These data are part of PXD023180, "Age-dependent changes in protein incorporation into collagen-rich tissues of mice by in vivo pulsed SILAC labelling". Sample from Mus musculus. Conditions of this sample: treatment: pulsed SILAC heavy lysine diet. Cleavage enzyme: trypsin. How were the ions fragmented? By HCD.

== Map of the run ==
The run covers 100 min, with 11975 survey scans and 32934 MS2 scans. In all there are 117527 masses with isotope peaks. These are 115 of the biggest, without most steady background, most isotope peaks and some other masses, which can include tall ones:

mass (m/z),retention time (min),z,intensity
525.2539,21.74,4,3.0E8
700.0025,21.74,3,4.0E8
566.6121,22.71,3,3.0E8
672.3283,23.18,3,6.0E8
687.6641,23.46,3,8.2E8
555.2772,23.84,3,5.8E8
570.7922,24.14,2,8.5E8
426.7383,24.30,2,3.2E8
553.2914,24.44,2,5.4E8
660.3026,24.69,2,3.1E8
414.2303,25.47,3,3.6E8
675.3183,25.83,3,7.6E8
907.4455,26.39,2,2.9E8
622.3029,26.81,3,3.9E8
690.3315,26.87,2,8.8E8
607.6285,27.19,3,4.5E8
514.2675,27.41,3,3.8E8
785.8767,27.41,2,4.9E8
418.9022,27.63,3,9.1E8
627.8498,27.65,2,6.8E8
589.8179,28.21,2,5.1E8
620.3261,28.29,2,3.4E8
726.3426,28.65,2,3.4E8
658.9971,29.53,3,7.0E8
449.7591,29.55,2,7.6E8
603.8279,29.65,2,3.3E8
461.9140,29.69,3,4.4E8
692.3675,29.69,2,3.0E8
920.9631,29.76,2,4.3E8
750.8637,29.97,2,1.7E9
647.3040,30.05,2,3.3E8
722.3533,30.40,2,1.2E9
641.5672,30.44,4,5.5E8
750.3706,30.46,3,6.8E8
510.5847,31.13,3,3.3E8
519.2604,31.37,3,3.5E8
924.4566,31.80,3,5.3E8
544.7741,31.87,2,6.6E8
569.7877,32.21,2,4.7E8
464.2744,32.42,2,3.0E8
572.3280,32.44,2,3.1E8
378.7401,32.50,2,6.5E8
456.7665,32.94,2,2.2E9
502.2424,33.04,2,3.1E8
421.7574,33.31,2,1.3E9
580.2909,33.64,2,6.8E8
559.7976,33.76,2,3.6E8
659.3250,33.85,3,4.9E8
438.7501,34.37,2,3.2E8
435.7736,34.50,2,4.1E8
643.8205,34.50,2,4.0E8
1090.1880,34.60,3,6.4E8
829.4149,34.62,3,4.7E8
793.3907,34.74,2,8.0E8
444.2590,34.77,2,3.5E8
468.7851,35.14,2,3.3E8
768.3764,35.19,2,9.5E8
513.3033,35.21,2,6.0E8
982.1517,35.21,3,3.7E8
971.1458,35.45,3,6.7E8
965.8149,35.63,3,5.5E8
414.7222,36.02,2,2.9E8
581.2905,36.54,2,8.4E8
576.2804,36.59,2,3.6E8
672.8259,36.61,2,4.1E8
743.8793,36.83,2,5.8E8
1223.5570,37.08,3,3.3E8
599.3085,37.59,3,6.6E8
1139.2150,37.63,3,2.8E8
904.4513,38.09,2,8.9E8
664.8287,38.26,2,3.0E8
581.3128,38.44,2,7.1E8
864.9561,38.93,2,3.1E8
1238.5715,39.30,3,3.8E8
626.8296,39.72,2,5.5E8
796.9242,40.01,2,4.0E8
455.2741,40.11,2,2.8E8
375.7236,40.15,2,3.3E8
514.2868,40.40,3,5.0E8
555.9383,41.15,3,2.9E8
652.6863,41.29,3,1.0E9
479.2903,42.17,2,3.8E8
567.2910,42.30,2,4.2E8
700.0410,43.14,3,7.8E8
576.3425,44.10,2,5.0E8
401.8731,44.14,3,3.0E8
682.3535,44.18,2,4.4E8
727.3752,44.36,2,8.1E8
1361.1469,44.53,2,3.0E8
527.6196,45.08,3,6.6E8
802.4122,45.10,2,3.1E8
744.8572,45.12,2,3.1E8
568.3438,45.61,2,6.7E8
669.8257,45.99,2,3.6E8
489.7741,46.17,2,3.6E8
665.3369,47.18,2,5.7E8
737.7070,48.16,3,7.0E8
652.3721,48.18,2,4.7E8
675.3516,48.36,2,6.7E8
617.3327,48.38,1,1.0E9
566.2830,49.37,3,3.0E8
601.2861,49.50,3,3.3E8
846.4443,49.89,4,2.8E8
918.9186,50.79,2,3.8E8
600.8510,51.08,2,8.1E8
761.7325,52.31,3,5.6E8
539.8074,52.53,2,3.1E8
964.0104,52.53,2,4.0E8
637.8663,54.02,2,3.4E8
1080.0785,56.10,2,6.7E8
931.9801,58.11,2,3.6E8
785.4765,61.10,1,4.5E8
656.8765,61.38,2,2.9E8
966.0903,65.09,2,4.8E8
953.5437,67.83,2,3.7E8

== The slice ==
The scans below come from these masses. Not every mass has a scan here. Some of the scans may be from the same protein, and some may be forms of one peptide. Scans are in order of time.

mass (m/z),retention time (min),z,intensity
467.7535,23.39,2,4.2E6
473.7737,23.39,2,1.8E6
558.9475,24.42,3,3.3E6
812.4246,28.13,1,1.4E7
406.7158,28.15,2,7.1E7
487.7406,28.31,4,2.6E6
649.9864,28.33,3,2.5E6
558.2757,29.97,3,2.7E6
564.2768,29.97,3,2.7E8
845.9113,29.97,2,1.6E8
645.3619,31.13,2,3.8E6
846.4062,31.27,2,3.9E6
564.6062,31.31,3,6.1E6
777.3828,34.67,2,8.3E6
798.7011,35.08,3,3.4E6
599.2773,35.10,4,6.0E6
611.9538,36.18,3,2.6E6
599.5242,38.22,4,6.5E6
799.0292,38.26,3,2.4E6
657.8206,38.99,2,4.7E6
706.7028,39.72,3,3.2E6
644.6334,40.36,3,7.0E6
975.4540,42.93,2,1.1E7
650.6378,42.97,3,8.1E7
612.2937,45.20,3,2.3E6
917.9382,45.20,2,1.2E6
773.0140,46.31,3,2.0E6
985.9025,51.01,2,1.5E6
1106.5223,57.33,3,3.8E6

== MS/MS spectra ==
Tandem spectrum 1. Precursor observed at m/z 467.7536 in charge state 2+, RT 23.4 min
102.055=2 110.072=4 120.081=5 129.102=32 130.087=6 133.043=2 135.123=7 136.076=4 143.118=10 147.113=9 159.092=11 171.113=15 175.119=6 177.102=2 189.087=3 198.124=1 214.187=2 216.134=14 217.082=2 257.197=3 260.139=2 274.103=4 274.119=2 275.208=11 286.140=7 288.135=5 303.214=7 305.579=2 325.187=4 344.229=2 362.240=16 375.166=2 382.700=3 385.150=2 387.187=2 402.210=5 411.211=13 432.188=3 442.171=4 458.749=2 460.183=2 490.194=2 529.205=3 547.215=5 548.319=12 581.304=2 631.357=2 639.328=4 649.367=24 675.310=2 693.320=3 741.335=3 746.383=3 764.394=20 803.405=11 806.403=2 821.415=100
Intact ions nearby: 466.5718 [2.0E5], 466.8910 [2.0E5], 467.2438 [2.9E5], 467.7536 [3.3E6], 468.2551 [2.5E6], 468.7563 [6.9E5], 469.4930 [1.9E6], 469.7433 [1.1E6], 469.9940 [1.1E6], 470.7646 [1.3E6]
Suggested sequence: IGDTWSKK
Match confidence: very high, 99%
Peak identities:
129.10 y1-H2O
130.09 y1-NH3
143.12 a2
147.11 y1
159.09 immonium W
171.11 b2
189.09 internal DT-CO
198.12 internal SK-H2O
216.13 internal SK
217.08 internal DT
257.20 y2-H2O
260.14 internal TW-CO
274.10 internal GDT
274.12 internal WS
275.21 y2
286.14 b3
288.14 internal TW
325.19 y5 2+
344.23 y3-H2O
362.24 y3
375.17 internal TWS
382.70 y6 2+
387.19 b4
402.21 y7-H2O 2+
411.21 y7 2+
458.75 p-H2O 2+
460.18 internal GDTW
490.19 internal DTWS
548.32 y4
631.36 y5-H2O
649.37 y5
746.38 y6-H2O
764.39 y6
803.41 y7-H2O
821.42 y7

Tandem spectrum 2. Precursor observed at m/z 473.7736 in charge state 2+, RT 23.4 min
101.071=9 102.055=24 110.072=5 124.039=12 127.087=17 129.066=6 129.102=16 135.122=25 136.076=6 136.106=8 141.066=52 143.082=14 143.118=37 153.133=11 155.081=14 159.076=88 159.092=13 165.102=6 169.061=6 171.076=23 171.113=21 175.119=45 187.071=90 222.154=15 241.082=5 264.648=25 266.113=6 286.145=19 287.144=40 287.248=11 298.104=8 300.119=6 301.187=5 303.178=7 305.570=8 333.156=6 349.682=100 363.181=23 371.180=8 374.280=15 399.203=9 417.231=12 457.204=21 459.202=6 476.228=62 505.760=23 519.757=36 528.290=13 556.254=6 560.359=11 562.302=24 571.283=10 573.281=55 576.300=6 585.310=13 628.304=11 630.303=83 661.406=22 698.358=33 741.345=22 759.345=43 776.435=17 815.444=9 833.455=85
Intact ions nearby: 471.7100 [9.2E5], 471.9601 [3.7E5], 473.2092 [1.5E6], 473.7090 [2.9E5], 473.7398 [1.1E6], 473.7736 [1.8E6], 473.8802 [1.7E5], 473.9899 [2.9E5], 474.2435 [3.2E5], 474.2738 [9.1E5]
Relative to scan 1, this peptide measures about 12.04 Da heavier. Shared peaks include that scan's b2. Shifted by that mass: that scan's y2 to 287.25, y3 to 374.28, y4 to 560.36, y5 to 661.41, y6 to 776.44.
Suggested sequence: IGDTWSK(+6)K(+6)
Match confidence: very high, 99%
Peak identities:
135.12 y1-H2O
136.11 y1-NH3
143.12 a2
153.13 y1
159.09 immonium W
171.11 b2
287.25 y2
374.28 y3
417.23 y7 2+
560.36 y4
661.41 y5
776.44 y6
815.44 y7-H2O
833.46 y7

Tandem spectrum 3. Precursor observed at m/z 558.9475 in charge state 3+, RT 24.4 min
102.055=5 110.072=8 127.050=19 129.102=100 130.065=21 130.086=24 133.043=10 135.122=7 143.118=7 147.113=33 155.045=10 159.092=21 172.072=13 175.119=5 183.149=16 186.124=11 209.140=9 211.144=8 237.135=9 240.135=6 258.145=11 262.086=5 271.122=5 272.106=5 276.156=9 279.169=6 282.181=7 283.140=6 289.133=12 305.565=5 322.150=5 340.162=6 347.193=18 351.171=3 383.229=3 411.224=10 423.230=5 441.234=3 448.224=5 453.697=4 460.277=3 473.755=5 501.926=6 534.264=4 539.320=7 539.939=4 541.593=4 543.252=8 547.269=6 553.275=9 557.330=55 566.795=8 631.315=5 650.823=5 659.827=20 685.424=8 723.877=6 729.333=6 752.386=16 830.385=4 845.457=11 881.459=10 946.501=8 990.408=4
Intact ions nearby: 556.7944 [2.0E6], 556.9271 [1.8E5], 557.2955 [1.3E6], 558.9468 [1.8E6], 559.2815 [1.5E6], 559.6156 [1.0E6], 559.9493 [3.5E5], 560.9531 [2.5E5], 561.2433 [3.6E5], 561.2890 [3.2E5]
Suggested sequence: GNGKGEWTC(cam)KPIAEK
Match confidence: very high, 99%
Peak identities:
102.06 immonium E
129.10 y1-H2O
130.09 y1-NH3
133.04 immonium C(cam)
147.11 y1
155.05 b2-NH3
159.09 immonium W
172.07 b2
183.15 internal PI-CO
186.12 internal GK
211.14 internal PI
258.15 y2-H2O
262.09 internal TC(cam)
276.16 y2
279.17 y5 2+
282.18 internal PIA
289.13 internal C(cam)K
340.16 b4-NH3
347.19 y3
411.22 internal PIAE
423.23 y7 2+
460.28 y4
473.76 y8 2+
501.93 y13 3+
539.32 y5-H2O
539.94 y14 3+
543.25 b6
553.28 p-NH3 3+
557.33 y5
566.80 y9 2+
631.32 y10 2+
650.82 y11-H2O 2+
659.83 y11 2+
685.42 y6
723.88 y12 2+
729.33 b7
752.39 y13 2+
830.39 b8
845.46 y7
946.50 y8
990.41 b9

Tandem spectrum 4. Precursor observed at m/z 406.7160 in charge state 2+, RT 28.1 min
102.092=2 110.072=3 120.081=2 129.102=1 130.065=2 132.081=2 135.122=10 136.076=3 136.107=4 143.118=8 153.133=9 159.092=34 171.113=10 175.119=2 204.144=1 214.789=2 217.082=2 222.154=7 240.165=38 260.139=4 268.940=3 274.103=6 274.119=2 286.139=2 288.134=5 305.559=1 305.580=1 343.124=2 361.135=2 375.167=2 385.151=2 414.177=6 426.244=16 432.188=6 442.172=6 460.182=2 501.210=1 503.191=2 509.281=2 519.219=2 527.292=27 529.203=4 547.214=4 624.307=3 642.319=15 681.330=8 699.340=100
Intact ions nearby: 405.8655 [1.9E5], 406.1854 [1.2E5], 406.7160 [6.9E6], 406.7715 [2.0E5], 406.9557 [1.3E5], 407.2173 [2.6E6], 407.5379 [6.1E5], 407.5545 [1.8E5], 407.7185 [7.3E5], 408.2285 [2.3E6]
Compared with scan 2, the neutral mass is about 134.12 Da lighter. The peaks in common include scan 2's b2 and y1. Shifted by that mass: scan 2's y3 to 240.17 (y2 here), y4 to 426.24 (y3 here), y5 to 527.29 (y4 here), y6 to 642.32 (y5 here), y7 to 699.34 (y6 here).
Suggested sequence: IGDTWSK(+6)
Match confidence: very high, 99%
Peak identities:
135.12 y1-H2O
136.11 y1-NH3
143.12 a2
153.13 y1
159.09 immonium W
171.11 b2
217.08 internal DT
222.15 y2-H2O
240.17 y2
260.14 internal TW-CO
274.10 internal GDT
274.12 internal WS
286.14 b3
288.13 internal TW
375.17 internal TWS
426.24 y3
460.18 internal GDTW
509.28 y4-H2O
527.29 y4
624.31 y5-H2O
642.32 y5
681.33 y6-H2O
699.34 y6

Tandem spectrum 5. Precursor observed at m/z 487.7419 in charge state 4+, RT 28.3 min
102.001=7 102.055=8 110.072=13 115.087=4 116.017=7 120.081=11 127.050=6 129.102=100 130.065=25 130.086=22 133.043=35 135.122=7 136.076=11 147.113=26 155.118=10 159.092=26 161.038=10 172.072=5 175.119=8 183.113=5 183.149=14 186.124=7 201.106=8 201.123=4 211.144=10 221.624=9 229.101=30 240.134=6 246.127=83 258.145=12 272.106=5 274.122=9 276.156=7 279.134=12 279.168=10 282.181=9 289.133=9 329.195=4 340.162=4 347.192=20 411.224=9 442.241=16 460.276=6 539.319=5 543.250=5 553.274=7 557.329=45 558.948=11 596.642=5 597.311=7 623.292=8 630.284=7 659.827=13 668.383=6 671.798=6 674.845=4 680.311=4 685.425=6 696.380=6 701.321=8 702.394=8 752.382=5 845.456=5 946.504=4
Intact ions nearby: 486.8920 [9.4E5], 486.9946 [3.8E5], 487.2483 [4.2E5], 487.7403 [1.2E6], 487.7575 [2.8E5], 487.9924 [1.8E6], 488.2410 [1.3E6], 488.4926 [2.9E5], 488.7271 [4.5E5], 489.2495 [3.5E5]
Compared with scan 3, the neutral mass is about 273.12 Da heavier. Recurring here: that scan's y4, y5, y5 2+, y6, y7, y8, y11 2+ and y13 2+.
Suggested sequence: C(cam)LGNGKGEWTC(cam)KPIAEK
Match confidence: very high, 99%
Peak identities:
102.06 immonium E
129.10 y1-H2O
130.09 y1-NH3
133.04 a1
147.11 y1
159.09 immonium W
172.07 internal GN
183.15 internal PI-CO
186.12 internal GK
211.14 internal PI
246.13 a2
258.15 y2-H2O
274.12 b2
276.16 y2
279.17 y5 2+
282.18 internal PIA
289.13 internal C(cam)K
347.19 y3
411.22 internal PIAE
460.28 y4
539.32 y5-H2O
543.25 b10-H2O 2+
557.33 y5
558.95 y15 3+
596.64 y16 3+
659.83 y11 2+
685.43 y6
752.38 y13 2+
845.46 y7
946.50 y8

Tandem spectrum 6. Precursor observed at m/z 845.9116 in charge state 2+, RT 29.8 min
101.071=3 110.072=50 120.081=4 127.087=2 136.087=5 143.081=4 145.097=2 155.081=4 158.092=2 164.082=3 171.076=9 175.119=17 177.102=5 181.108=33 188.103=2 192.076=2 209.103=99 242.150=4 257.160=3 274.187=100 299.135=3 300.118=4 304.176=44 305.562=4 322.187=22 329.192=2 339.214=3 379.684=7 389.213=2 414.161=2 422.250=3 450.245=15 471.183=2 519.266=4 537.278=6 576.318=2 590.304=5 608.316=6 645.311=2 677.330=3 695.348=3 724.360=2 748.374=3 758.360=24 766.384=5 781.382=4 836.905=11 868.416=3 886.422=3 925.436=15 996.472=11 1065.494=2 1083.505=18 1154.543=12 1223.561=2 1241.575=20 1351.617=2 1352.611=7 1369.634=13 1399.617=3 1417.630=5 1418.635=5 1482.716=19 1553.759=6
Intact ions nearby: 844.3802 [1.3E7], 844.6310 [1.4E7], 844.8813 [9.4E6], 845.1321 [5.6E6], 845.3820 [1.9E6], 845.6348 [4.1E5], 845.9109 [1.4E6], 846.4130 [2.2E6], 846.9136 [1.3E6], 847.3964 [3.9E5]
Suggested sequence: HALQSASAGSGSFTDVR
Match confidence: very high, 99%
Peak identities:
101.07 immonium Q
110.07 immonium H
120.08 immonium F
158.09 y1-NH3
175.12 y1
181.11 a2
209.10 b2
242.15 internal LQ
257.16 y2-NH3
274.19 y2
304.18 b3-H2O
322.19 b3
389.21 y3
422.25 a4
450.25 b4
519.27 b5-H2O
537.28 b5
590.30 b6-H2O
608.32 b6
677.33 b7-H2O
695.35 b7
724.36 y6
748.37 b8-H2O
766.38 b8
781.38 y7
836.91 p-H2O 2+
868.42 y8
925.44 y9
996.47 y10
1065.49 y11-H2O
1083.51 y11
1154.54 y12
1223.56 y13-H2O
1241.58 y13
1351.62 y14-H2O
1352.61 y14-NH3
1369.63 y14
1399.62 b15-H2O
1417.63 b15
1418.64 b15 M+1
1482.72 y15
1553.76 y16

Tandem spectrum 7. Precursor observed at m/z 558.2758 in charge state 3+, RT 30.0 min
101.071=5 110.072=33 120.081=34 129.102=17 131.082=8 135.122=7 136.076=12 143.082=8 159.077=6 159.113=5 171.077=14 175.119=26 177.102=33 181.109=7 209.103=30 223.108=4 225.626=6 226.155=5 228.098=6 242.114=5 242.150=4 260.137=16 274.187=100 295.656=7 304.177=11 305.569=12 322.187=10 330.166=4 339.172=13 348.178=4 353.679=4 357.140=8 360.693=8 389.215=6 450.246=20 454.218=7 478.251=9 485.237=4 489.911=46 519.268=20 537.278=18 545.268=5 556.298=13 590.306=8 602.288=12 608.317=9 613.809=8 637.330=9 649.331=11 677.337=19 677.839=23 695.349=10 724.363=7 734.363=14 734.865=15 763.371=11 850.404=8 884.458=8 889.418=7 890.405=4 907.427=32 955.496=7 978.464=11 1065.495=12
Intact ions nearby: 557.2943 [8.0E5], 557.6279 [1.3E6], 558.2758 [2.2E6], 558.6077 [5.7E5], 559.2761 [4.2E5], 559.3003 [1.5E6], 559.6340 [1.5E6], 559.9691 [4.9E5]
Suggested sequence: unknown

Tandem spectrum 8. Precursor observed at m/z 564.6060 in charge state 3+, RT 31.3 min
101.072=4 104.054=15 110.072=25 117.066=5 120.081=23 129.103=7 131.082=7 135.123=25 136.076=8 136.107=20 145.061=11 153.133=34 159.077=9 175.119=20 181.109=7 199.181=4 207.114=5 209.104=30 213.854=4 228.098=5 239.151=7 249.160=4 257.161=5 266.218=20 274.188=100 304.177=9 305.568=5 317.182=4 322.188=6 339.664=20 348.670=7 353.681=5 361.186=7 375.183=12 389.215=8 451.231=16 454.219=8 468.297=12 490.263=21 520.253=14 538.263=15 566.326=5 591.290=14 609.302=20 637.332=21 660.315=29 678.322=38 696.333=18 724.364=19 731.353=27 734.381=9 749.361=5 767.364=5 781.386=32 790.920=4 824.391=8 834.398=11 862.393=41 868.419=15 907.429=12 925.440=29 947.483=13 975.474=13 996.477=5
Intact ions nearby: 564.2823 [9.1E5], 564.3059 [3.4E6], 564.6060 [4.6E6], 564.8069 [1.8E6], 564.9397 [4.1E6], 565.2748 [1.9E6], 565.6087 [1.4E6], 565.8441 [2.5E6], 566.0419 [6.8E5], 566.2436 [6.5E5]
Compared with scan 6, the neutral mass is about 0.99 Da heavier. Shared peaks include scan 6's y1, y2, y3, y6, y7, y8, y9 and y10. Shifted by that mass: that scan's b4 to 451.23, b5 to 538.26, b6 to 609.30, b7 to 696.33, b8 to 767.36.
Suggested sequence: HALQ(deam)SASAGSGSFTDVR
Match confidence: very high, 99%
Peak identities:
110.07 immonium H
117.07 internal GS-CO
120.08 immonium F
131.08 internal SA-CO
145.06 internal GS
159.08 internal SA
175.12 y1
181.11 a2
209.10 b2
257.16 y2-NH3
274.19 y2
304.18 b3-H2O
322.19 b3
339.66 b7-H2O 2+
348.67 b7 2+
353.68 y6-H2O 2+
375.18 b8-H2O 2+
389.22 y3
451.23 b4
454.22 y9-H2O 2+
490.26 y4
520.25 b5-H2O
538.26 b5
591.29 b6-H2O
609.30 b6
637.33 y5
678.32 b7-H2O
696.33 b7
724.36 y6
749.36 b8-H2O
767.36 b8
781.39 y7
824.39 b9
868.42 y8
907.43 y9-H2O
925.44 y9
996.48 y10

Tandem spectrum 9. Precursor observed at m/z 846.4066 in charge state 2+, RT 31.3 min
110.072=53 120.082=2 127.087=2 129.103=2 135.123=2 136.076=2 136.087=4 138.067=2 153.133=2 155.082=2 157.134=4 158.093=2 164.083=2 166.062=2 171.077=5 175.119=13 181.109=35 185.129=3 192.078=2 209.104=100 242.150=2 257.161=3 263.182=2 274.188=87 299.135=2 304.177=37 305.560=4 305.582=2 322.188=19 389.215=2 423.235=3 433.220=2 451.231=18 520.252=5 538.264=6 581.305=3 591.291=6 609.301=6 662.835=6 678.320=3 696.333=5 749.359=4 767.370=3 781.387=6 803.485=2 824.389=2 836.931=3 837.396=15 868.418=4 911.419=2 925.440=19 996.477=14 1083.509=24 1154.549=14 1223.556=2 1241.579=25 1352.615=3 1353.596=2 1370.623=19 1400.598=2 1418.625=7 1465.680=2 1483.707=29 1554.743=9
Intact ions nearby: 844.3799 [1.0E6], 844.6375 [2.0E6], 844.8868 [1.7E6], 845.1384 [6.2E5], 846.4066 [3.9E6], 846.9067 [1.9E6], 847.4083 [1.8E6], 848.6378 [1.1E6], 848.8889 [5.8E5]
The same neutral mass as scan 8, in a different charge state and at about the same time. Recurring here: scan 8's b9, y1, y2, y3, y7, y8, y9 and y10.
Suggested sequence: HALQ(deam)SASAGSGSFTDVR
Match confidence: very high, 99%
Peak identities:
110.07 immonium H
120.08 immonium F
157.13 internal AL-CO
158.09 y1-NH3
175.12 y1
181.11 a2
185.13 internal AL
209.10 b2
257.16 y2-NH3
274.19 y2
304.18 b3-H2O
322.19 b3
389.22 y3
423.24 a4
433.22 b4-H2O
451.23 b4
520.25 b5-H2O
538.26 b5
581.31 a6
591.29 b6-H2O
609.30 b6
678.32 b7-H2O
696.33 b7
749.36 b8-H2O
767.37 b8
781.39 y7
824.39 b9
837.40 p-H2O 2+
868.42 y8
911.42 b10
925.44 y9
996.48 y10
1083.51 y11
1154.55 y12
1241.58 y13
1352.62 y14-H2O
1353.60 y14-NH3
1370.62 y14
1418.63 b15
1483.71 y15
1554.74 y16

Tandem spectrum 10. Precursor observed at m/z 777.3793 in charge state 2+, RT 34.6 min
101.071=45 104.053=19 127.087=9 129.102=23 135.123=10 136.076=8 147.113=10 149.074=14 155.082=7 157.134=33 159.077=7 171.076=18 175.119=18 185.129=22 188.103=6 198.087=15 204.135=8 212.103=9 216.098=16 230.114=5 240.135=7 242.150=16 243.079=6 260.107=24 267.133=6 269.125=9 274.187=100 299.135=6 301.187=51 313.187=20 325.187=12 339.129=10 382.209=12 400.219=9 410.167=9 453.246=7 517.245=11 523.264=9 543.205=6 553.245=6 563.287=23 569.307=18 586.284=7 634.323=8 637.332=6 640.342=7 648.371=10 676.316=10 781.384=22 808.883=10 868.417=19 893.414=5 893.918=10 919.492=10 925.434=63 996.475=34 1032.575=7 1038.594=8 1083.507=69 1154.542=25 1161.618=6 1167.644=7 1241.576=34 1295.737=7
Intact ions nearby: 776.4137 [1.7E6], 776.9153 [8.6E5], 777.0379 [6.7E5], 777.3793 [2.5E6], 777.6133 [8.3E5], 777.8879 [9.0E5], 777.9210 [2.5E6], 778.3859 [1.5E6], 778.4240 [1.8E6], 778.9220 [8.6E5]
Relative to scan 6, the neutral mass is about 137.06 Da lighter. Shared peaks include that scan's y2, y7, y8, y9, y10, y11, y12 and y13. Moved by the same mass: scan 6's b3 to 185.13 (b2 here), b4 to 313.19 (b3 here), b5 to 400.22 (b4 here).
Suggested sequence: ALQSASAGSGSFTDVR
Match confidence: very high, 99%
Peak identities:
101.07 immonium Q
157.13 a2
159.08 internal SA
175.12 y1
185.13 b2
188.10 internal QS-CO
198.09 internal QS-H2O
212.10 internal ASA-H2O
216.10 internal QS
230.11 internal ASA
242.15 internal LQ
274.19 y2
313.19 b3
382.21 b4-H2O
400.22 b4
453.25 b5-H2O
637.33 y5
676.32 y14-H2O 2+
781.38 y7
868.42 y8
925.43 y9
996.48 y10
1083.51 y11
1154.54 y12
1241.58 y13

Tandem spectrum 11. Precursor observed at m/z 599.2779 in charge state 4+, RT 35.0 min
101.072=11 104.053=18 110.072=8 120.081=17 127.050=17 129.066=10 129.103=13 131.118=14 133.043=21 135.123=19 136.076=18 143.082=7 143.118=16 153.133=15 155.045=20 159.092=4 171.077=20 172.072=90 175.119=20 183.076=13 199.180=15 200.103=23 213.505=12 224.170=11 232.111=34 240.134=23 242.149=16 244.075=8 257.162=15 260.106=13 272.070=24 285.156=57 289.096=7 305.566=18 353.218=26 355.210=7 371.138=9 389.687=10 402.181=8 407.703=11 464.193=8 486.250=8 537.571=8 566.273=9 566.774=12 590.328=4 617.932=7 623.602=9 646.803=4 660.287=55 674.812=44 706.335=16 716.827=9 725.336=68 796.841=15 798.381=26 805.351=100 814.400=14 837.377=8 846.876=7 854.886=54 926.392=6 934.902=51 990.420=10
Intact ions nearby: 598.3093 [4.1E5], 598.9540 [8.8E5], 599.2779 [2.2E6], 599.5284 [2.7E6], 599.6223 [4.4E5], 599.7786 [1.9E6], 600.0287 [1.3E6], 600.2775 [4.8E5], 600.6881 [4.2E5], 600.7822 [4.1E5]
Suggested sequence: GNLLQC(cam)VC(cam)TGNGRGEWKC(cam)ER
Match confidence: very high, 99%
Peak identities:
101.07 immonium Q
133.04 immonium C(cam)
155.05 b2-NH3
159.09 immonium W
172.07 b2
175.12 y1
232.11 internal C(cam)V-CO
242.15 internal LQ
257.16 a3
260.11 internal C(cam)V
285.16 b3
289.10 internal QC(cam)
389.69 y5 2+
402.18 internal LQC(cam)
464.19 y3
623.60 y15 3+
674.81 y11 2+
716.83 y12-NH3 2+
725.34 y12 2+
796.84 y13-NH3 2+
805.35 y13 2+
854.89 y14 2+
926.39 y15-NH3 2+
934.90 y15 2+
990.42 y16-NH3 2+

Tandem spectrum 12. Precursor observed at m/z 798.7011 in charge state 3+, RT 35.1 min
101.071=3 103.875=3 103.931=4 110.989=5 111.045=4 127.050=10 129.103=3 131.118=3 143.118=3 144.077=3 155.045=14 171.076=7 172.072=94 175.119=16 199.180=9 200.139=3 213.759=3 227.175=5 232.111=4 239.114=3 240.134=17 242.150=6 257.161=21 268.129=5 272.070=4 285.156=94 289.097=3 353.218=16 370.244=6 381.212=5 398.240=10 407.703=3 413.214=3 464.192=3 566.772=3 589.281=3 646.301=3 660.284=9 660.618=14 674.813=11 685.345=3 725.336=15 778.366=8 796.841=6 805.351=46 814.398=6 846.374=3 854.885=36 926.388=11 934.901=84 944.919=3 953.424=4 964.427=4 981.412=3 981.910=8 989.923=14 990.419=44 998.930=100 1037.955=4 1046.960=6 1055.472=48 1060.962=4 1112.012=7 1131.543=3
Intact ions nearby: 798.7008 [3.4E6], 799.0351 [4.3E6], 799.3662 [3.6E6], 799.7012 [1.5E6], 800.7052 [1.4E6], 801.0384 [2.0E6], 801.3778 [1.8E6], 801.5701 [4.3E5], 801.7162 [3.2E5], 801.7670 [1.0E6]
The same neutral mass as scan 11, at another charge and at about the same time. The peaks in common include scan 11's b3, y1, y3, y11 2+, y12 2+, y13 2+, y14 2+ and y15 2+.
Suggested sequence: GNLLQC(cam)VC(cam)TGNGRGEWKC(cam)ER
Match confidence: very high, 99%
Peak identities:
101.07 immonium Q
144.08 a2
155.05 b2-NH3
172.07 b2
175.12 y1
199.18 internal LL-CO
227.18 internal LL
242.15 internal LQ
257.16 a3
268.13 b3-NH3
285.16 b3
289.10 internal QC(cam)
370.24 a4
381.21 b4-NH3
398.24 b4
464.19 y3
589.28 y9 2+
646.30 y10 2+
674.81 y11 2+
725.34 y12 2+
778.37 y5
796.84 y13-NH3 2+
805.35 y13 2+
846.37 y14-NH3 2+
854.89 y14 2+
926.39 y15-NH3 2+
934.90 y15 2+
964.43 y7
989.92 y16-H2O 2+
990.42 y16-NH3 2+
998.93 y16 2+
1046.96 y17-NH3 2+
1055.47 y17 2+
1112.01 y18 2+

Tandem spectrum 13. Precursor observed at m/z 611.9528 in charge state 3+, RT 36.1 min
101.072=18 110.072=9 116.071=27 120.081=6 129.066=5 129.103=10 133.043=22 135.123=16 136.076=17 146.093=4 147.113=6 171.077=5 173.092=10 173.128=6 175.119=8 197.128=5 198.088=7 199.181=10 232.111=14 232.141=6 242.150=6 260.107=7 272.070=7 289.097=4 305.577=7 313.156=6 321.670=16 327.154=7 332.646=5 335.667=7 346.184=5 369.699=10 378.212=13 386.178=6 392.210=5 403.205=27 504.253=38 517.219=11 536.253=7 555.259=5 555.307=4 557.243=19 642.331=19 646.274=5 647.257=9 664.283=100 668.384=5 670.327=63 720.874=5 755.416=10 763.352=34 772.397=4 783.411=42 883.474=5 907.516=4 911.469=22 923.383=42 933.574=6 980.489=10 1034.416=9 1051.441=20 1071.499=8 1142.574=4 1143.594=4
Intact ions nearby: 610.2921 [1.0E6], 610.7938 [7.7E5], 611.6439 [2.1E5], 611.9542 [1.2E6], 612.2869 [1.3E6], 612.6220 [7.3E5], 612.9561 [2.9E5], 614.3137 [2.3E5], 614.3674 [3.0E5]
Suggested sequence: DNRGNLLQC(cam)VC(cam)TGNGR
Match confidence: very high, 99%
Peak identities:
101.07 immonium Q
133.04 immonium C(cam)
175.12 y1
232.11 internal C(cam)V-CO
232.14 y2
242.15 internal LQ
260.11 internal C(cam)V
289.10 internal QC(cam)
327.15 b6-NH3 2+
332.65 y6 2+
335.67 b6 2+
346.18 y3
386.18 b3
392.21 b7 2+
403.21 y4
504.25 y5
517.22 y9-H2O 2+
536.25 b9 2+
557.24 b5
642.33 a6
646.27 y6-H2O
647.26 y6-NH3
664.28 y6
670.33 b6
755.42 a7
763.35 y7
783.41 b7
883.47 a8
911.47 b8
923.38 y8
1034.42 y9-NH3
1051.44 y9
1071.50 b9

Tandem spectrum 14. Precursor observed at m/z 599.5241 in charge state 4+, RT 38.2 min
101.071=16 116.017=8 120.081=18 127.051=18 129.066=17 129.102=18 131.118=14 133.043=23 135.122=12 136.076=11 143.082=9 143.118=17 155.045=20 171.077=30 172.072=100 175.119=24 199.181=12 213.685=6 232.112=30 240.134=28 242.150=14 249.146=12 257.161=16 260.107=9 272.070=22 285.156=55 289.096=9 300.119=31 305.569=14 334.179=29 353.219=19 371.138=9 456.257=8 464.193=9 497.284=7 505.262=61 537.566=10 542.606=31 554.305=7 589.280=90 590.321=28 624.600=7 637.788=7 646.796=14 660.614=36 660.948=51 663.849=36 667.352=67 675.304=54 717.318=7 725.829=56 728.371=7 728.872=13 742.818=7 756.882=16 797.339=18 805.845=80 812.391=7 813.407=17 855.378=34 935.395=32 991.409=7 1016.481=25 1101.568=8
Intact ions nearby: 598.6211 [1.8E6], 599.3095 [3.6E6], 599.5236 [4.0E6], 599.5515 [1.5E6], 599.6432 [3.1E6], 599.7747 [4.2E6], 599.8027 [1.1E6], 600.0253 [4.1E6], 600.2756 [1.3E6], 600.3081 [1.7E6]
Relative to scan 11, the neutral mass is about 0.98 Da heavier. The peaks in common include scan 11's b2, b3, y1 and y3. Shifted by that mass, divided by the ion's charge: that scan's y11 2+ to 675.30, y12 2+ to 725.83, y13 2+ to 805.85, y14 2+ to 855.38, y15 2+ to 935.40.
Suggested sequence: GNLLQC(cam)VC(cam)TGN(deam)GRGEWKC(cam)ER
Match confidence: very high, 98%
Peak identities:
101.07 immonium Q
133.04 immonium C(cam)
155.05 b2-NH3
172.07 b2
175.12 y1
232.11 internal C(cam)V-CO
242.15 internal LQ
257.16 a3
260.11 internal C(cam)V
285.16 b3
289.10 internal QC(cam)
464.19 y3
537.57 y13 3+
589.28 y9 2+
637.79 y10-H2O 2+
646.80 y10 2+
675.30 y11 2+
717.32 y12-NH3 2+
725.83 y12 2+
797.34 y13-NH3 2+
805.85 y13 2+
855.38 y14 2+
935.40 y15 2+

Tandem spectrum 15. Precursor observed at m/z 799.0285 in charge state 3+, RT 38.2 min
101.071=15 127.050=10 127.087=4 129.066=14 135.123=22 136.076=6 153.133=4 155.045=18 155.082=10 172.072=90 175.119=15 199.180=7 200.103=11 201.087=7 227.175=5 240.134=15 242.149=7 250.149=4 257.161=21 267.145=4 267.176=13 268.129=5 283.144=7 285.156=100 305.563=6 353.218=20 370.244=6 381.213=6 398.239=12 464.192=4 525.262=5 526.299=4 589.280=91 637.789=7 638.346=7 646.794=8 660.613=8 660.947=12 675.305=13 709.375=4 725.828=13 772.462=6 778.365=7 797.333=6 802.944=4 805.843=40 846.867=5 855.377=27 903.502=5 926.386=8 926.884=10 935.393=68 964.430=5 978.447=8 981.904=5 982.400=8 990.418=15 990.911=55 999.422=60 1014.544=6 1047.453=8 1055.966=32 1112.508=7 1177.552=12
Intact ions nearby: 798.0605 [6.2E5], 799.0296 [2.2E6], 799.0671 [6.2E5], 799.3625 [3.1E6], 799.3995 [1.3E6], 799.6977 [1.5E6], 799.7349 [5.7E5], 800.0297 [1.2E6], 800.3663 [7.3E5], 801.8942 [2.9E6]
The same neutral mass as scan 14, at another charge and at about the same time. Recurring here: scan 14's y3, y9 2+, y10 2+, y11 2+, y12 2+, y13 2+, y14 2+ and y15 2+.
Suggested sequence: GNLLQC(cam)VC(cam)TGN(deam)GRGEWKC(cam)ER
Match confidence: very high, 99%
Peak identities:
101.07 immonium Q
155.05 b2-NH3
172.07 b2
175.12 y1
199.18 internal LL-CO
227.18 internal LL
242.15 internal LQ
257.16 a3
267.15 b3-H2O
268.13 b3-NH3
285.16 b3
370.24 a4
381.21 b4-NH3
398.24 b4
464.19 y3
526.30 b5
589.28 y9 2+
637.79 y10-H2O 2+
646.79 y10 2+
675.31 y11 2+
725.83 y12 2+
778.37 y5
797.33 y13-NH3 2+
805.84 y13 2+
846.87 y14-NH3 2+
855.38 y14 2+
926.39 y15-H2O 2+
926.88 y15-NH3 2+
935.39 y15 2+
964.43 y7
990.42 y16-H2O 2+
990.91 y16-NH3 2+
999.42 y16 2+
1047.45 y17-NH3 2+
1055.97 y17 2+
1112.51 y18 2+
1177.55 y9

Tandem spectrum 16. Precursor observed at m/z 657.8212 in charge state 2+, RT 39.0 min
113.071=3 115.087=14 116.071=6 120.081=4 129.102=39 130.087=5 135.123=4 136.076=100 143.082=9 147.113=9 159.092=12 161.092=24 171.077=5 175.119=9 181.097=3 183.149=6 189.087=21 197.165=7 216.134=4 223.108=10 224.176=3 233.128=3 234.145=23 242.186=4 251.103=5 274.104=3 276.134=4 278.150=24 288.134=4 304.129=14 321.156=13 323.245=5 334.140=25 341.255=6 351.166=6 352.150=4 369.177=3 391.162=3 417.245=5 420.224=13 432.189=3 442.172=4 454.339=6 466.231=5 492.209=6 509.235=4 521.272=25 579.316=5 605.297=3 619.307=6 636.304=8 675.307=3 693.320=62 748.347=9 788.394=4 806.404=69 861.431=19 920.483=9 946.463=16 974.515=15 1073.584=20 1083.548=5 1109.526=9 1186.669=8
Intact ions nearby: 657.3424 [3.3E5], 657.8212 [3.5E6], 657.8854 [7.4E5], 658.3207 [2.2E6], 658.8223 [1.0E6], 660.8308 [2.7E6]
Suggested sequence: TSYR(cit)IGDTWSK
Match confidence: high, 90%
Peak identities:
129.10 y1-H2O
130.09 y1-NH3
136.08 immonium Y
147.11 y1
159.09 immonium W
161.09 a2
171.08 b2-H2O
189.09 b2
216.13 y2-H2O
223.11 internal SY-CO
234.15 y2
251.10 internal SY
274.10 internal GDT
288.13 internal TW
321.16 internal YR(cit)
334.14 b3-H2O
352.15 b3
420.22 y3
492.21 b4-NH3
509.24 b4
521.27 y4
605.30 b5-NH3
636.30 y5
675.31 y6-H2O
693.32 y6
788.39 y7-H2O
806.40 y7
946.46 y8-NH3
1109.53 y9-NH3

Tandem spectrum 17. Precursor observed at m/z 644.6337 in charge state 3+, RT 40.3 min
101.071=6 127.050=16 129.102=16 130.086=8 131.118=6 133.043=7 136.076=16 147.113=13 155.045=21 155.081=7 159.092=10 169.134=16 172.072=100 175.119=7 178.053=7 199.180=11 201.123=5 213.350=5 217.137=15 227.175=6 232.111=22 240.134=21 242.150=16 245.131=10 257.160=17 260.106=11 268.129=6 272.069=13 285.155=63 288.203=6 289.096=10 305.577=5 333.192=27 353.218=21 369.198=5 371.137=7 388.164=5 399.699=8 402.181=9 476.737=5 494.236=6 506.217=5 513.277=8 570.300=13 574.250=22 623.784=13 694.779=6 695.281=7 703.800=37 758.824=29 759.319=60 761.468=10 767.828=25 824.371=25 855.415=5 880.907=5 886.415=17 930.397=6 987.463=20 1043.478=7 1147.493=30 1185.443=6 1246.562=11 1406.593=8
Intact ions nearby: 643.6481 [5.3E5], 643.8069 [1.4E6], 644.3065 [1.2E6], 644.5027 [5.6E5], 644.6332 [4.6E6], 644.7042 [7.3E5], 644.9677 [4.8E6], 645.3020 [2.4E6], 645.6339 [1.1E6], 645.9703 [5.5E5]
Compared with scan 12, the neutral mass is about 462.20 Da lighter. Shared peaks include that scan's b2 and b3. Moved by the same mass, divided by the ion's charge: that scan's y12 2+ to 494.24 (y9 2+ here), y13 2+ to 574.25 (y10 2+ here), y14 2+ to 623.78 (y11 2+ here), y15 2+ to 703.80 (y12 2+ here), y16 2+ to 767.83 (y13 2+ here).
Suggested sequence: GNLLQC(cam)VC(cam)TGN(-nh3)GRGEWK
Match confidence: moderate, 70%
Peak identities:
101.07 immonium Q
129.10 y1-H2O
130.09 y1-NH3
133.04 immonium C(cam)
147.11 y1
155.05 b2-NH3
159.09 immonium W
172.07 b2
199.18 internal LL-CO
227.18 internal LL
232.11 internal C(cam)V-CO
242.15 internal LQ
257.16 a3
260.11 internal C(cam)V
268.13 b3-NH3
285.16 b3
289.10 internal QC(cam)
333.19 y2
388.16 internal QC(cam)V
402.18 internal LQC(cam)
494.24 y9 2+
574.25 y10 2+
623.78 y11 2+
695.28 y12-NH3 2+
703.80 y12 2+
758.82 y13-H2O 2+
759.32 y13-NH3 2+
767.83 y13 2+
824.37 y14 2+
880.91 y15 2+
886.42 y8
987.46 y9
1147.49 y10
1246.56 y11
1406.59 y12

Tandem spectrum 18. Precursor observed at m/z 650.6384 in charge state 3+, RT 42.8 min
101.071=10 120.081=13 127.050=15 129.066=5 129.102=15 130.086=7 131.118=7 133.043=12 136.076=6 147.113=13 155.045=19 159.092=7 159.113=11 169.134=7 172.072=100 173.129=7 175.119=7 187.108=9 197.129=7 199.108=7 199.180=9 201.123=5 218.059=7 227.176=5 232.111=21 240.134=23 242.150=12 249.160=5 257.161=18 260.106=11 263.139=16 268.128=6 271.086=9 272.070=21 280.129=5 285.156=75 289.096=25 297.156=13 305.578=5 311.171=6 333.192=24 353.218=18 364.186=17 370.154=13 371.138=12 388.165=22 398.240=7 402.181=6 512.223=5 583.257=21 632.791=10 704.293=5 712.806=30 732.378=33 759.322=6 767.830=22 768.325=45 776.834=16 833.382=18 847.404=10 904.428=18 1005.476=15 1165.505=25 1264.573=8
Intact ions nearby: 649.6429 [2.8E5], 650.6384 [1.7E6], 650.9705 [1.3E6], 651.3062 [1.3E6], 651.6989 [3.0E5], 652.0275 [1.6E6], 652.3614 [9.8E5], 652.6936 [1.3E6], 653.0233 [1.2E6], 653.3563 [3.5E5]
Against scan 15, the neutral mass is about 445.17 Da lighter. Recurring here: that scan's b2, b3 and b4. Shifted by that mass, divided by the ion's charge: that scan's y5 to 333.19 (y2 here), y9 to 732.38 (y6 here), y13 2+ to 583.26 (y10 2+ here), y14 2+ to 632.79 (y11 2+ here), y15 2+ to 712.81 (y12 2+ here).
Suggested sequence: GNLLQC(cam)VC(cam)TGN(deam)GRGEWK
Match confidence: very high, 99%
Peak identities:
101.07 immonium Q
129.10 y1-H2O
130.09 y1-NH3
133.04 immonium C(cam)
147.11 y1
155.05 b2-NH3
159.09 immonium W
172.07 b2
199.18 internal LL-CO
227.18 internal LL
232.11 internal C(cam)V-CO
242.15 internal LQ
257.16 a3
260.11 internal C(cam)V
268.13 b3-NH3
285.16 b3
289.10 internal QC(cam)
333.19 y2
388.17 internal QC(cam)V
398.24 b4
402.18 internal LQC(cam)
583.26 y10 2+
632.79 y11 2+
704.29 y12-NH3 2+
712.81 y12 2+
732.38 y6
767.83 y13-H2O 2+
768.33 y13-NH3 2+
776.83 y13 2+
833.38 y14 2+
847.40 y7
904.43 y8
1005.48 y9
1165.51 y10
1264.57 y11

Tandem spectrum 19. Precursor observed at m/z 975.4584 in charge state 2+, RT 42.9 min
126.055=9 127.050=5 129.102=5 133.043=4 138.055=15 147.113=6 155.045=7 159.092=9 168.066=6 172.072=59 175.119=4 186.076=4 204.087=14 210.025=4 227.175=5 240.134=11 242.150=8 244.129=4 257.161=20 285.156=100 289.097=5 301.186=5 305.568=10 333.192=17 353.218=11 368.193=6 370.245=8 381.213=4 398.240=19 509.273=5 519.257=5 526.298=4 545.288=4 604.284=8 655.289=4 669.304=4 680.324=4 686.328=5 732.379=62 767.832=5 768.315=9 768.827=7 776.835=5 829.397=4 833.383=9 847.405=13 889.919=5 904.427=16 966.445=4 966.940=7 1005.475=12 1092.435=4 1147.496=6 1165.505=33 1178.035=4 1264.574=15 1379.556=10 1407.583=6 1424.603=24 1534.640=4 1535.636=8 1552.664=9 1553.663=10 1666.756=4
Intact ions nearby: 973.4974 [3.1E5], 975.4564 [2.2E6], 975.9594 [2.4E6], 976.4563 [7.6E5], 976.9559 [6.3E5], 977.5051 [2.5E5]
Same neutral mass as scan 18, in a different charge state and at about the same time. Recurring here: that scan's y6, y7, y8, y9, y10, y11, y13 2+ and y14 2+.
Suggested sequence: GNLLQC(cam)VC(cam)TGN(deam)GRGEWK
Match confidence: high, 90%
Peak identities:
129.10 y1-H2O
133.04 immonium C(cam)
147.11 y1
155.05 b2-NH3
159.09 immonium W
172.07 b2
227.18 internal LL
242.15 internal LQ
257.16 a3
285.16 b3
289.10 internal QC(cam)
333.19 y2
370.25 a4
381.21 b4-NH3
398.24 b4
509.27 b5-NH3
519.26 y4
526.30 b5
669.30 b6-NH3
686.33 b6
732.38 y6
767.83 y13-H2O 2+
768.32 y13-NH3 2+
776.84 y13 2+
829.40 y7-H2O
833.38 y14 2+
847.41 y7
889.92 y15 2+
904.43 y8
966.45 p-H2O 2+
966.94 p-NH3 2+
1005.48 y9
1147.50 y10-H2O
1165.51 y10
1264.57 y11
1407.58 y12-NH3
1424.60 y12
1534.64 y13-H2O
1535.64 y13-NH3
1552.66 y13
1553.66 y13 M+1

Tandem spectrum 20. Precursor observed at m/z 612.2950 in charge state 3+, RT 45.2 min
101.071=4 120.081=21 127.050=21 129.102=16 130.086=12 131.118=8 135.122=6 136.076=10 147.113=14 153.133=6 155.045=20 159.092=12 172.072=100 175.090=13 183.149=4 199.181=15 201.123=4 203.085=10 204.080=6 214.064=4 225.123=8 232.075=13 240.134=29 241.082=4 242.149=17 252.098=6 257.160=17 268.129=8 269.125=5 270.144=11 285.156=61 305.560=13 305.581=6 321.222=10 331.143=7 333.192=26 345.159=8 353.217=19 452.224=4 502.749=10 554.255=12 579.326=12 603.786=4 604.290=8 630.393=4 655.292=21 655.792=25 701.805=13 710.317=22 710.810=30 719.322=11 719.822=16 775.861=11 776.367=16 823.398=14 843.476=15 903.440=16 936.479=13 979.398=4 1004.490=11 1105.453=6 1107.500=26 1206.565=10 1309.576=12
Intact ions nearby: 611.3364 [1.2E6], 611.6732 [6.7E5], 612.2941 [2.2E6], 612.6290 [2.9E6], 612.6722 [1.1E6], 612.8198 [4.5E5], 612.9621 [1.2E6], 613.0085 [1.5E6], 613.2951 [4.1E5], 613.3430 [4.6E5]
Against scan 18, this peptide measures about 115.03 Da lighter. The peaks in common include that scan's b2, b3, y1 and y2. Shifted by that mass, divided by the ion's charge: that scan's y12 2+ to 655.29, y13 2+ to 719.32, y14 2+ to 775.86.
Suggested sequence: GNLLQCVCTGNGRGEWK
Match confidence: very high, 99%
Peak identities:
101.07 immonium Q
129.10 y1-H2O
130.09 y1-NH3
147.11 y1
155.05 b2-NH3
159.09 immonium W
172.07 b2
175.09 internal CV-CO
203.09 internal CV
204.08 internal QC-CO
232.08 internal QC
242.15 internal LQ
257.16 a3
268.13 b3-NH3
285.16 b3
331.14 internal QCV
333.19 y2
345.16 internal LQC
452.22 y8 2+
502.75 y9 2+
554.26 y10 2+
603.79 y11 2+
655.29 y12 2+
655.79 y12 2+ M+1
710.32 y13-H2O 2+
710.81 y13-NH3 2+
719.32 y13 2+
719.82 y13 2+ M+1
775.86 y14 2+
776.37 y14 2+ M+1
823.40 y15-H2O 2+
903.44 y8
1004.49 y9
1107.50 y10
1206.57 y11
1309.58 y12

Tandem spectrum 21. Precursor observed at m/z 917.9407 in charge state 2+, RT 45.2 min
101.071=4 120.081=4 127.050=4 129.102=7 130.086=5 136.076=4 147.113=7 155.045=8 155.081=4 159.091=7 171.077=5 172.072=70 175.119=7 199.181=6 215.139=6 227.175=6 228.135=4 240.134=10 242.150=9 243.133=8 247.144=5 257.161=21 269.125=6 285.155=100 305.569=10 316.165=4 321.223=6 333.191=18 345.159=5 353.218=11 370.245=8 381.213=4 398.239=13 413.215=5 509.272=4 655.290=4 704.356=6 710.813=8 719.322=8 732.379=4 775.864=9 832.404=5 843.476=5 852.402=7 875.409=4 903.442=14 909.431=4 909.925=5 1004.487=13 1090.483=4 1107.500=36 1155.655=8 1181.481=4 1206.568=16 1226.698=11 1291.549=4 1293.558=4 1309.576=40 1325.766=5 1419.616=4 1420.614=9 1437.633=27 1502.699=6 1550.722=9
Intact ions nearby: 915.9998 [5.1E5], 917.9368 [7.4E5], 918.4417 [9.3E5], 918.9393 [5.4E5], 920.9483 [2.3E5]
Same neutral mass as scan 20, in a different charge state and at about the same time. The peaks in common include scan 20's y8, y9, y10, y11, y12, y12 2+, y13 2+ and y14 2+.
Suggested sequence: GNLLQCVCTGNGRGEWK
Match confidence: very high, 99%
Peak identities:
101.07 immonium Q
129.10 y1-H2O
130.09 y1-NH3
147.11 y1
155.05 b2-NH3
159.09 immonium W
172.07 b2
199.18 internal LL-CO
227.18 internal LL
228.14 internal NL
242.15 internal LQ
257.16 a3
285.16 b3
316.17 y2-NH3
333.19 y2
345.16 internal LQC
370.25 a4
381.21 b4-NH3
398.24 b4
509.27 b5-NH3
655.29 y12 2+
710.81 y13-NH3 2+
719.32 y13 2+
732.38 y6
775.86 y14 2+
832.40 y15 2+
903.44 y8
909.43 p-NH3 2+
909.93 p-NH3 2+ M+1
1004.49 y9
1090.48 y10-NH3
1107.50 y10
1206.57 y11
1309.58 y12
1419.62 y13-H2O
1420.61 y13-NH3
1437.63 y13
1550.72 y14

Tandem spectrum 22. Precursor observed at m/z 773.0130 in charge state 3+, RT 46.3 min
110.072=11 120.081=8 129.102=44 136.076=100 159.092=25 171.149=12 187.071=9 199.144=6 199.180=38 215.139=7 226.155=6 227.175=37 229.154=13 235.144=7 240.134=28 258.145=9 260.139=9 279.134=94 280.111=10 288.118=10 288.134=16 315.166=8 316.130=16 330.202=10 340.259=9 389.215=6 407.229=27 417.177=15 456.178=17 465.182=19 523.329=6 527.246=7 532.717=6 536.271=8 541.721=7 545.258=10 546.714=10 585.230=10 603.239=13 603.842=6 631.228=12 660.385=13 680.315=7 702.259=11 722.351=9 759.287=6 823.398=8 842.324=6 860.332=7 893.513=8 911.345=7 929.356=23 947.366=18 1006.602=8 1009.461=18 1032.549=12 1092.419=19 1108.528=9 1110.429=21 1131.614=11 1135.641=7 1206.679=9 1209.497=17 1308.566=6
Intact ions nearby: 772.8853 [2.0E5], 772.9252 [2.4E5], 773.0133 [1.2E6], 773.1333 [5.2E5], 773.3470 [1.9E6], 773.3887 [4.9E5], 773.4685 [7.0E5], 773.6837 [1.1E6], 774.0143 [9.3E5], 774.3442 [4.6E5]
Suggested sequence: C(cam)FDHAAGTSYVVGETWEKPY
Match confidence: very high, 99%
Peak identities:
110.07 immonium H
120.08 immonium F
136.08 immonium Y
159.09 immonium W
171.15 internal VV-CO
187.07 internal GE
199.14 internal VV
226.16 internal KP
240.13 internal EK-H2O
258.15 internal EK
260.14 internal TW-CO
279.13 y2
280.11 a2
288.12 internal GET
288.13 internal TW
316.13 internal WE
389.22 y3-H2O
407.23 y3
417.18 internal ETW
465.18 b9-H2O 2+
536.27 y4
546.71 b10-H2O 2+
631.23 b5
702.26 b6
722.35 y5
759.29 b7
823.40 y6
842.32 b8-H2O
860.33 b8
929.36 b9-H2O
947.37 b9
1009.46 y8
1092.42 b10-H2O
1108.53 y9
1110.43 b10
1209.50 b11
1308.57 b12

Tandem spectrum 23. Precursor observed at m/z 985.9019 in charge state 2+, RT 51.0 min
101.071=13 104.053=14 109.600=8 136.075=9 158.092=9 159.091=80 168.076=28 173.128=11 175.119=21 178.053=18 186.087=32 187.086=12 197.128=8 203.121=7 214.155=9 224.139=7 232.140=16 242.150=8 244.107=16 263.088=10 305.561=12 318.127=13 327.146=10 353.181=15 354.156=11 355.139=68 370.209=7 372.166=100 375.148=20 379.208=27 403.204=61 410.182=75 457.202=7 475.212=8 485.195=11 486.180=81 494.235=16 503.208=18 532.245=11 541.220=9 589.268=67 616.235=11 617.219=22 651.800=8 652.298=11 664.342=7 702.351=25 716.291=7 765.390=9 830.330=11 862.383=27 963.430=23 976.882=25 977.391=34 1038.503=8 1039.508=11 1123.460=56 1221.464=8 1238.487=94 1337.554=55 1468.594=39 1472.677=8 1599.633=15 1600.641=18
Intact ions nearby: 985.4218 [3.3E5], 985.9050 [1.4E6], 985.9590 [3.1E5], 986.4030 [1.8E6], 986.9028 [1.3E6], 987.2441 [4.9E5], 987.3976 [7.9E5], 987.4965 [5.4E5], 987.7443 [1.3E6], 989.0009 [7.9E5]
Suggested sequence: QGWMMVDC(cam)TC(cam)LGEGNGR
Match confidence: very high, 99%
Peak identities:
101.07 a1
104.05 immonium M
158.09 a2
159.09 immonium W
168.08 b2-H2O
175.12 y1
186.09 b2
232.14 y2
244.11 internal GW
263.09 internal MM
318.13 internal WM
354.16 b3-H2O
355.14 b3-NH3
372.17 b3
375.15 internal GWM
403.20 y4
475.21 a4
485.20 b4-H2O
486.18 b4-NH3
503.21 b4
532.25 y5
589.27 y6
616.24 b5-H2O
617.22 b5-NH3
702.35 y7
716.29 b6-NH3
830.33 b7-H2O
862.38 y8
963.43 y9
977.39 p-NH3 2+
1123.46 y10
1221.46 y11-NH3
1238.49 y11
1337.55 y12
1468.59 y13
1599.63 y14
1600.64 y14 M+1

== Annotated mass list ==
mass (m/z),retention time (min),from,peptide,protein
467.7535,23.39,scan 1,IGDTWSKK,Fn1
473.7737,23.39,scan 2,IGDTWSK(+6)K(+6),Fn1
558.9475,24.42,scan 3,GNGKGEWTC(cam)KPIAEK,Fn1
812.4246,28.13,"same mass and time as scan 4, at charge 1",IGDTWSK(+6),Fn1
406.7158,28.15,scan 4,IGDTWSK(+6),Fn1
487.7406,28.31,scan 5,C(cam)LGNGKGEWTC(cam)KPIAEK,Fn1
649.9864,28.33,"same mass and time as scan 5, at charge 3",C(cam)LGNGKGEWTC(cam)KPIAEK,Fn1
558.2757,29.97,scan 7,unassigned,-
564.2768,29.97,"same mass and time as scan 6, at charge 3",HALQSASAGSGSFTDVR,Fn1
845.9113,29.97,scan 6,HALQSASAGSGSFTDVR,Fn1
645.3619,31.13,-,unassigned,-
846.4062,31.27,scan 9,HALQ(deam)SASAGSGSFTDVR,Fn1
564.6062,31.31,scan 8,HALQ(deam)SASAGSGSFTDVR,Fn1
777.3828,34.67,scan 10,ALQSASAGSGSFTDVR,Fn1
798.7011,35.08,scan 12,GNLLQC(cam)VC(cam)TGNGRGEWKC(cam)ER,Fn1
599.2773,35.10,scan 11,GNLLQC(cam)VC(cam)TGNGRGEWKC(cam)ER,Fn1
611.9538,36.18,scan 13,DNRGNLLQC(cam)VC(cam)TGNGR,Fn1
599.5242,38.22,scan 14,GNLLQC(cam)VC(cam)TGN(deam)GRGEWKC(cam)ER,Fn1
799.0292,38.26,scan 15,GNLLQC(cam)VC(cam)TGN(deam)GRGEWKC(cam)ER,Fn1
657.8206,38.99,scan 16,TSYR(cit)IGDTWSK,Fn1
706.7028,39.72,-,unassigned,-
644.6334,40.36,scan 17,GNLLQC(cam)VC(cam)TGN(-nh3)GRGEWK (uncertain),"Fn1, if the peptide is right"
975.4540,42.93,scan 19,GNLLQC(cam)VC(cam)TGN(deam)GRGEWK,Fn1
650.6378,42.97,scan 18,GNLLQC(cam)VC(cam)TGN(deam)GRGEWK,Fn1
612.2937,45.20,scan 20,GNLLQCVCTGNGRGEWK,Fn1
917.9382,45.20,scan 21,GNLLQCVCTGNGRGEWK,Fn1
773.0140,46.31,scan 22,C(cam)FDHAAGTSYVVGETWEKPY,Fn1
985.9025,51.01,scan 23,QGWMMVDC(cam)TC(cam)LGEGNGR,Fn1
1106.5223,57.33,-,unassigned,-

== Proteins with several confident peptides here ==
- Scans 1, 2, 3, 4, 5, 6, 8, 9, 10, 11, 12, 13, 14, 15, 16, 18, 19, 20, 21, 22 and 23: 12 peptides of Fibronectin (Fn1, P11276). These scans cover residues 170-223 and 239-290 of its 2477 residues. Scan 17 may belong here too.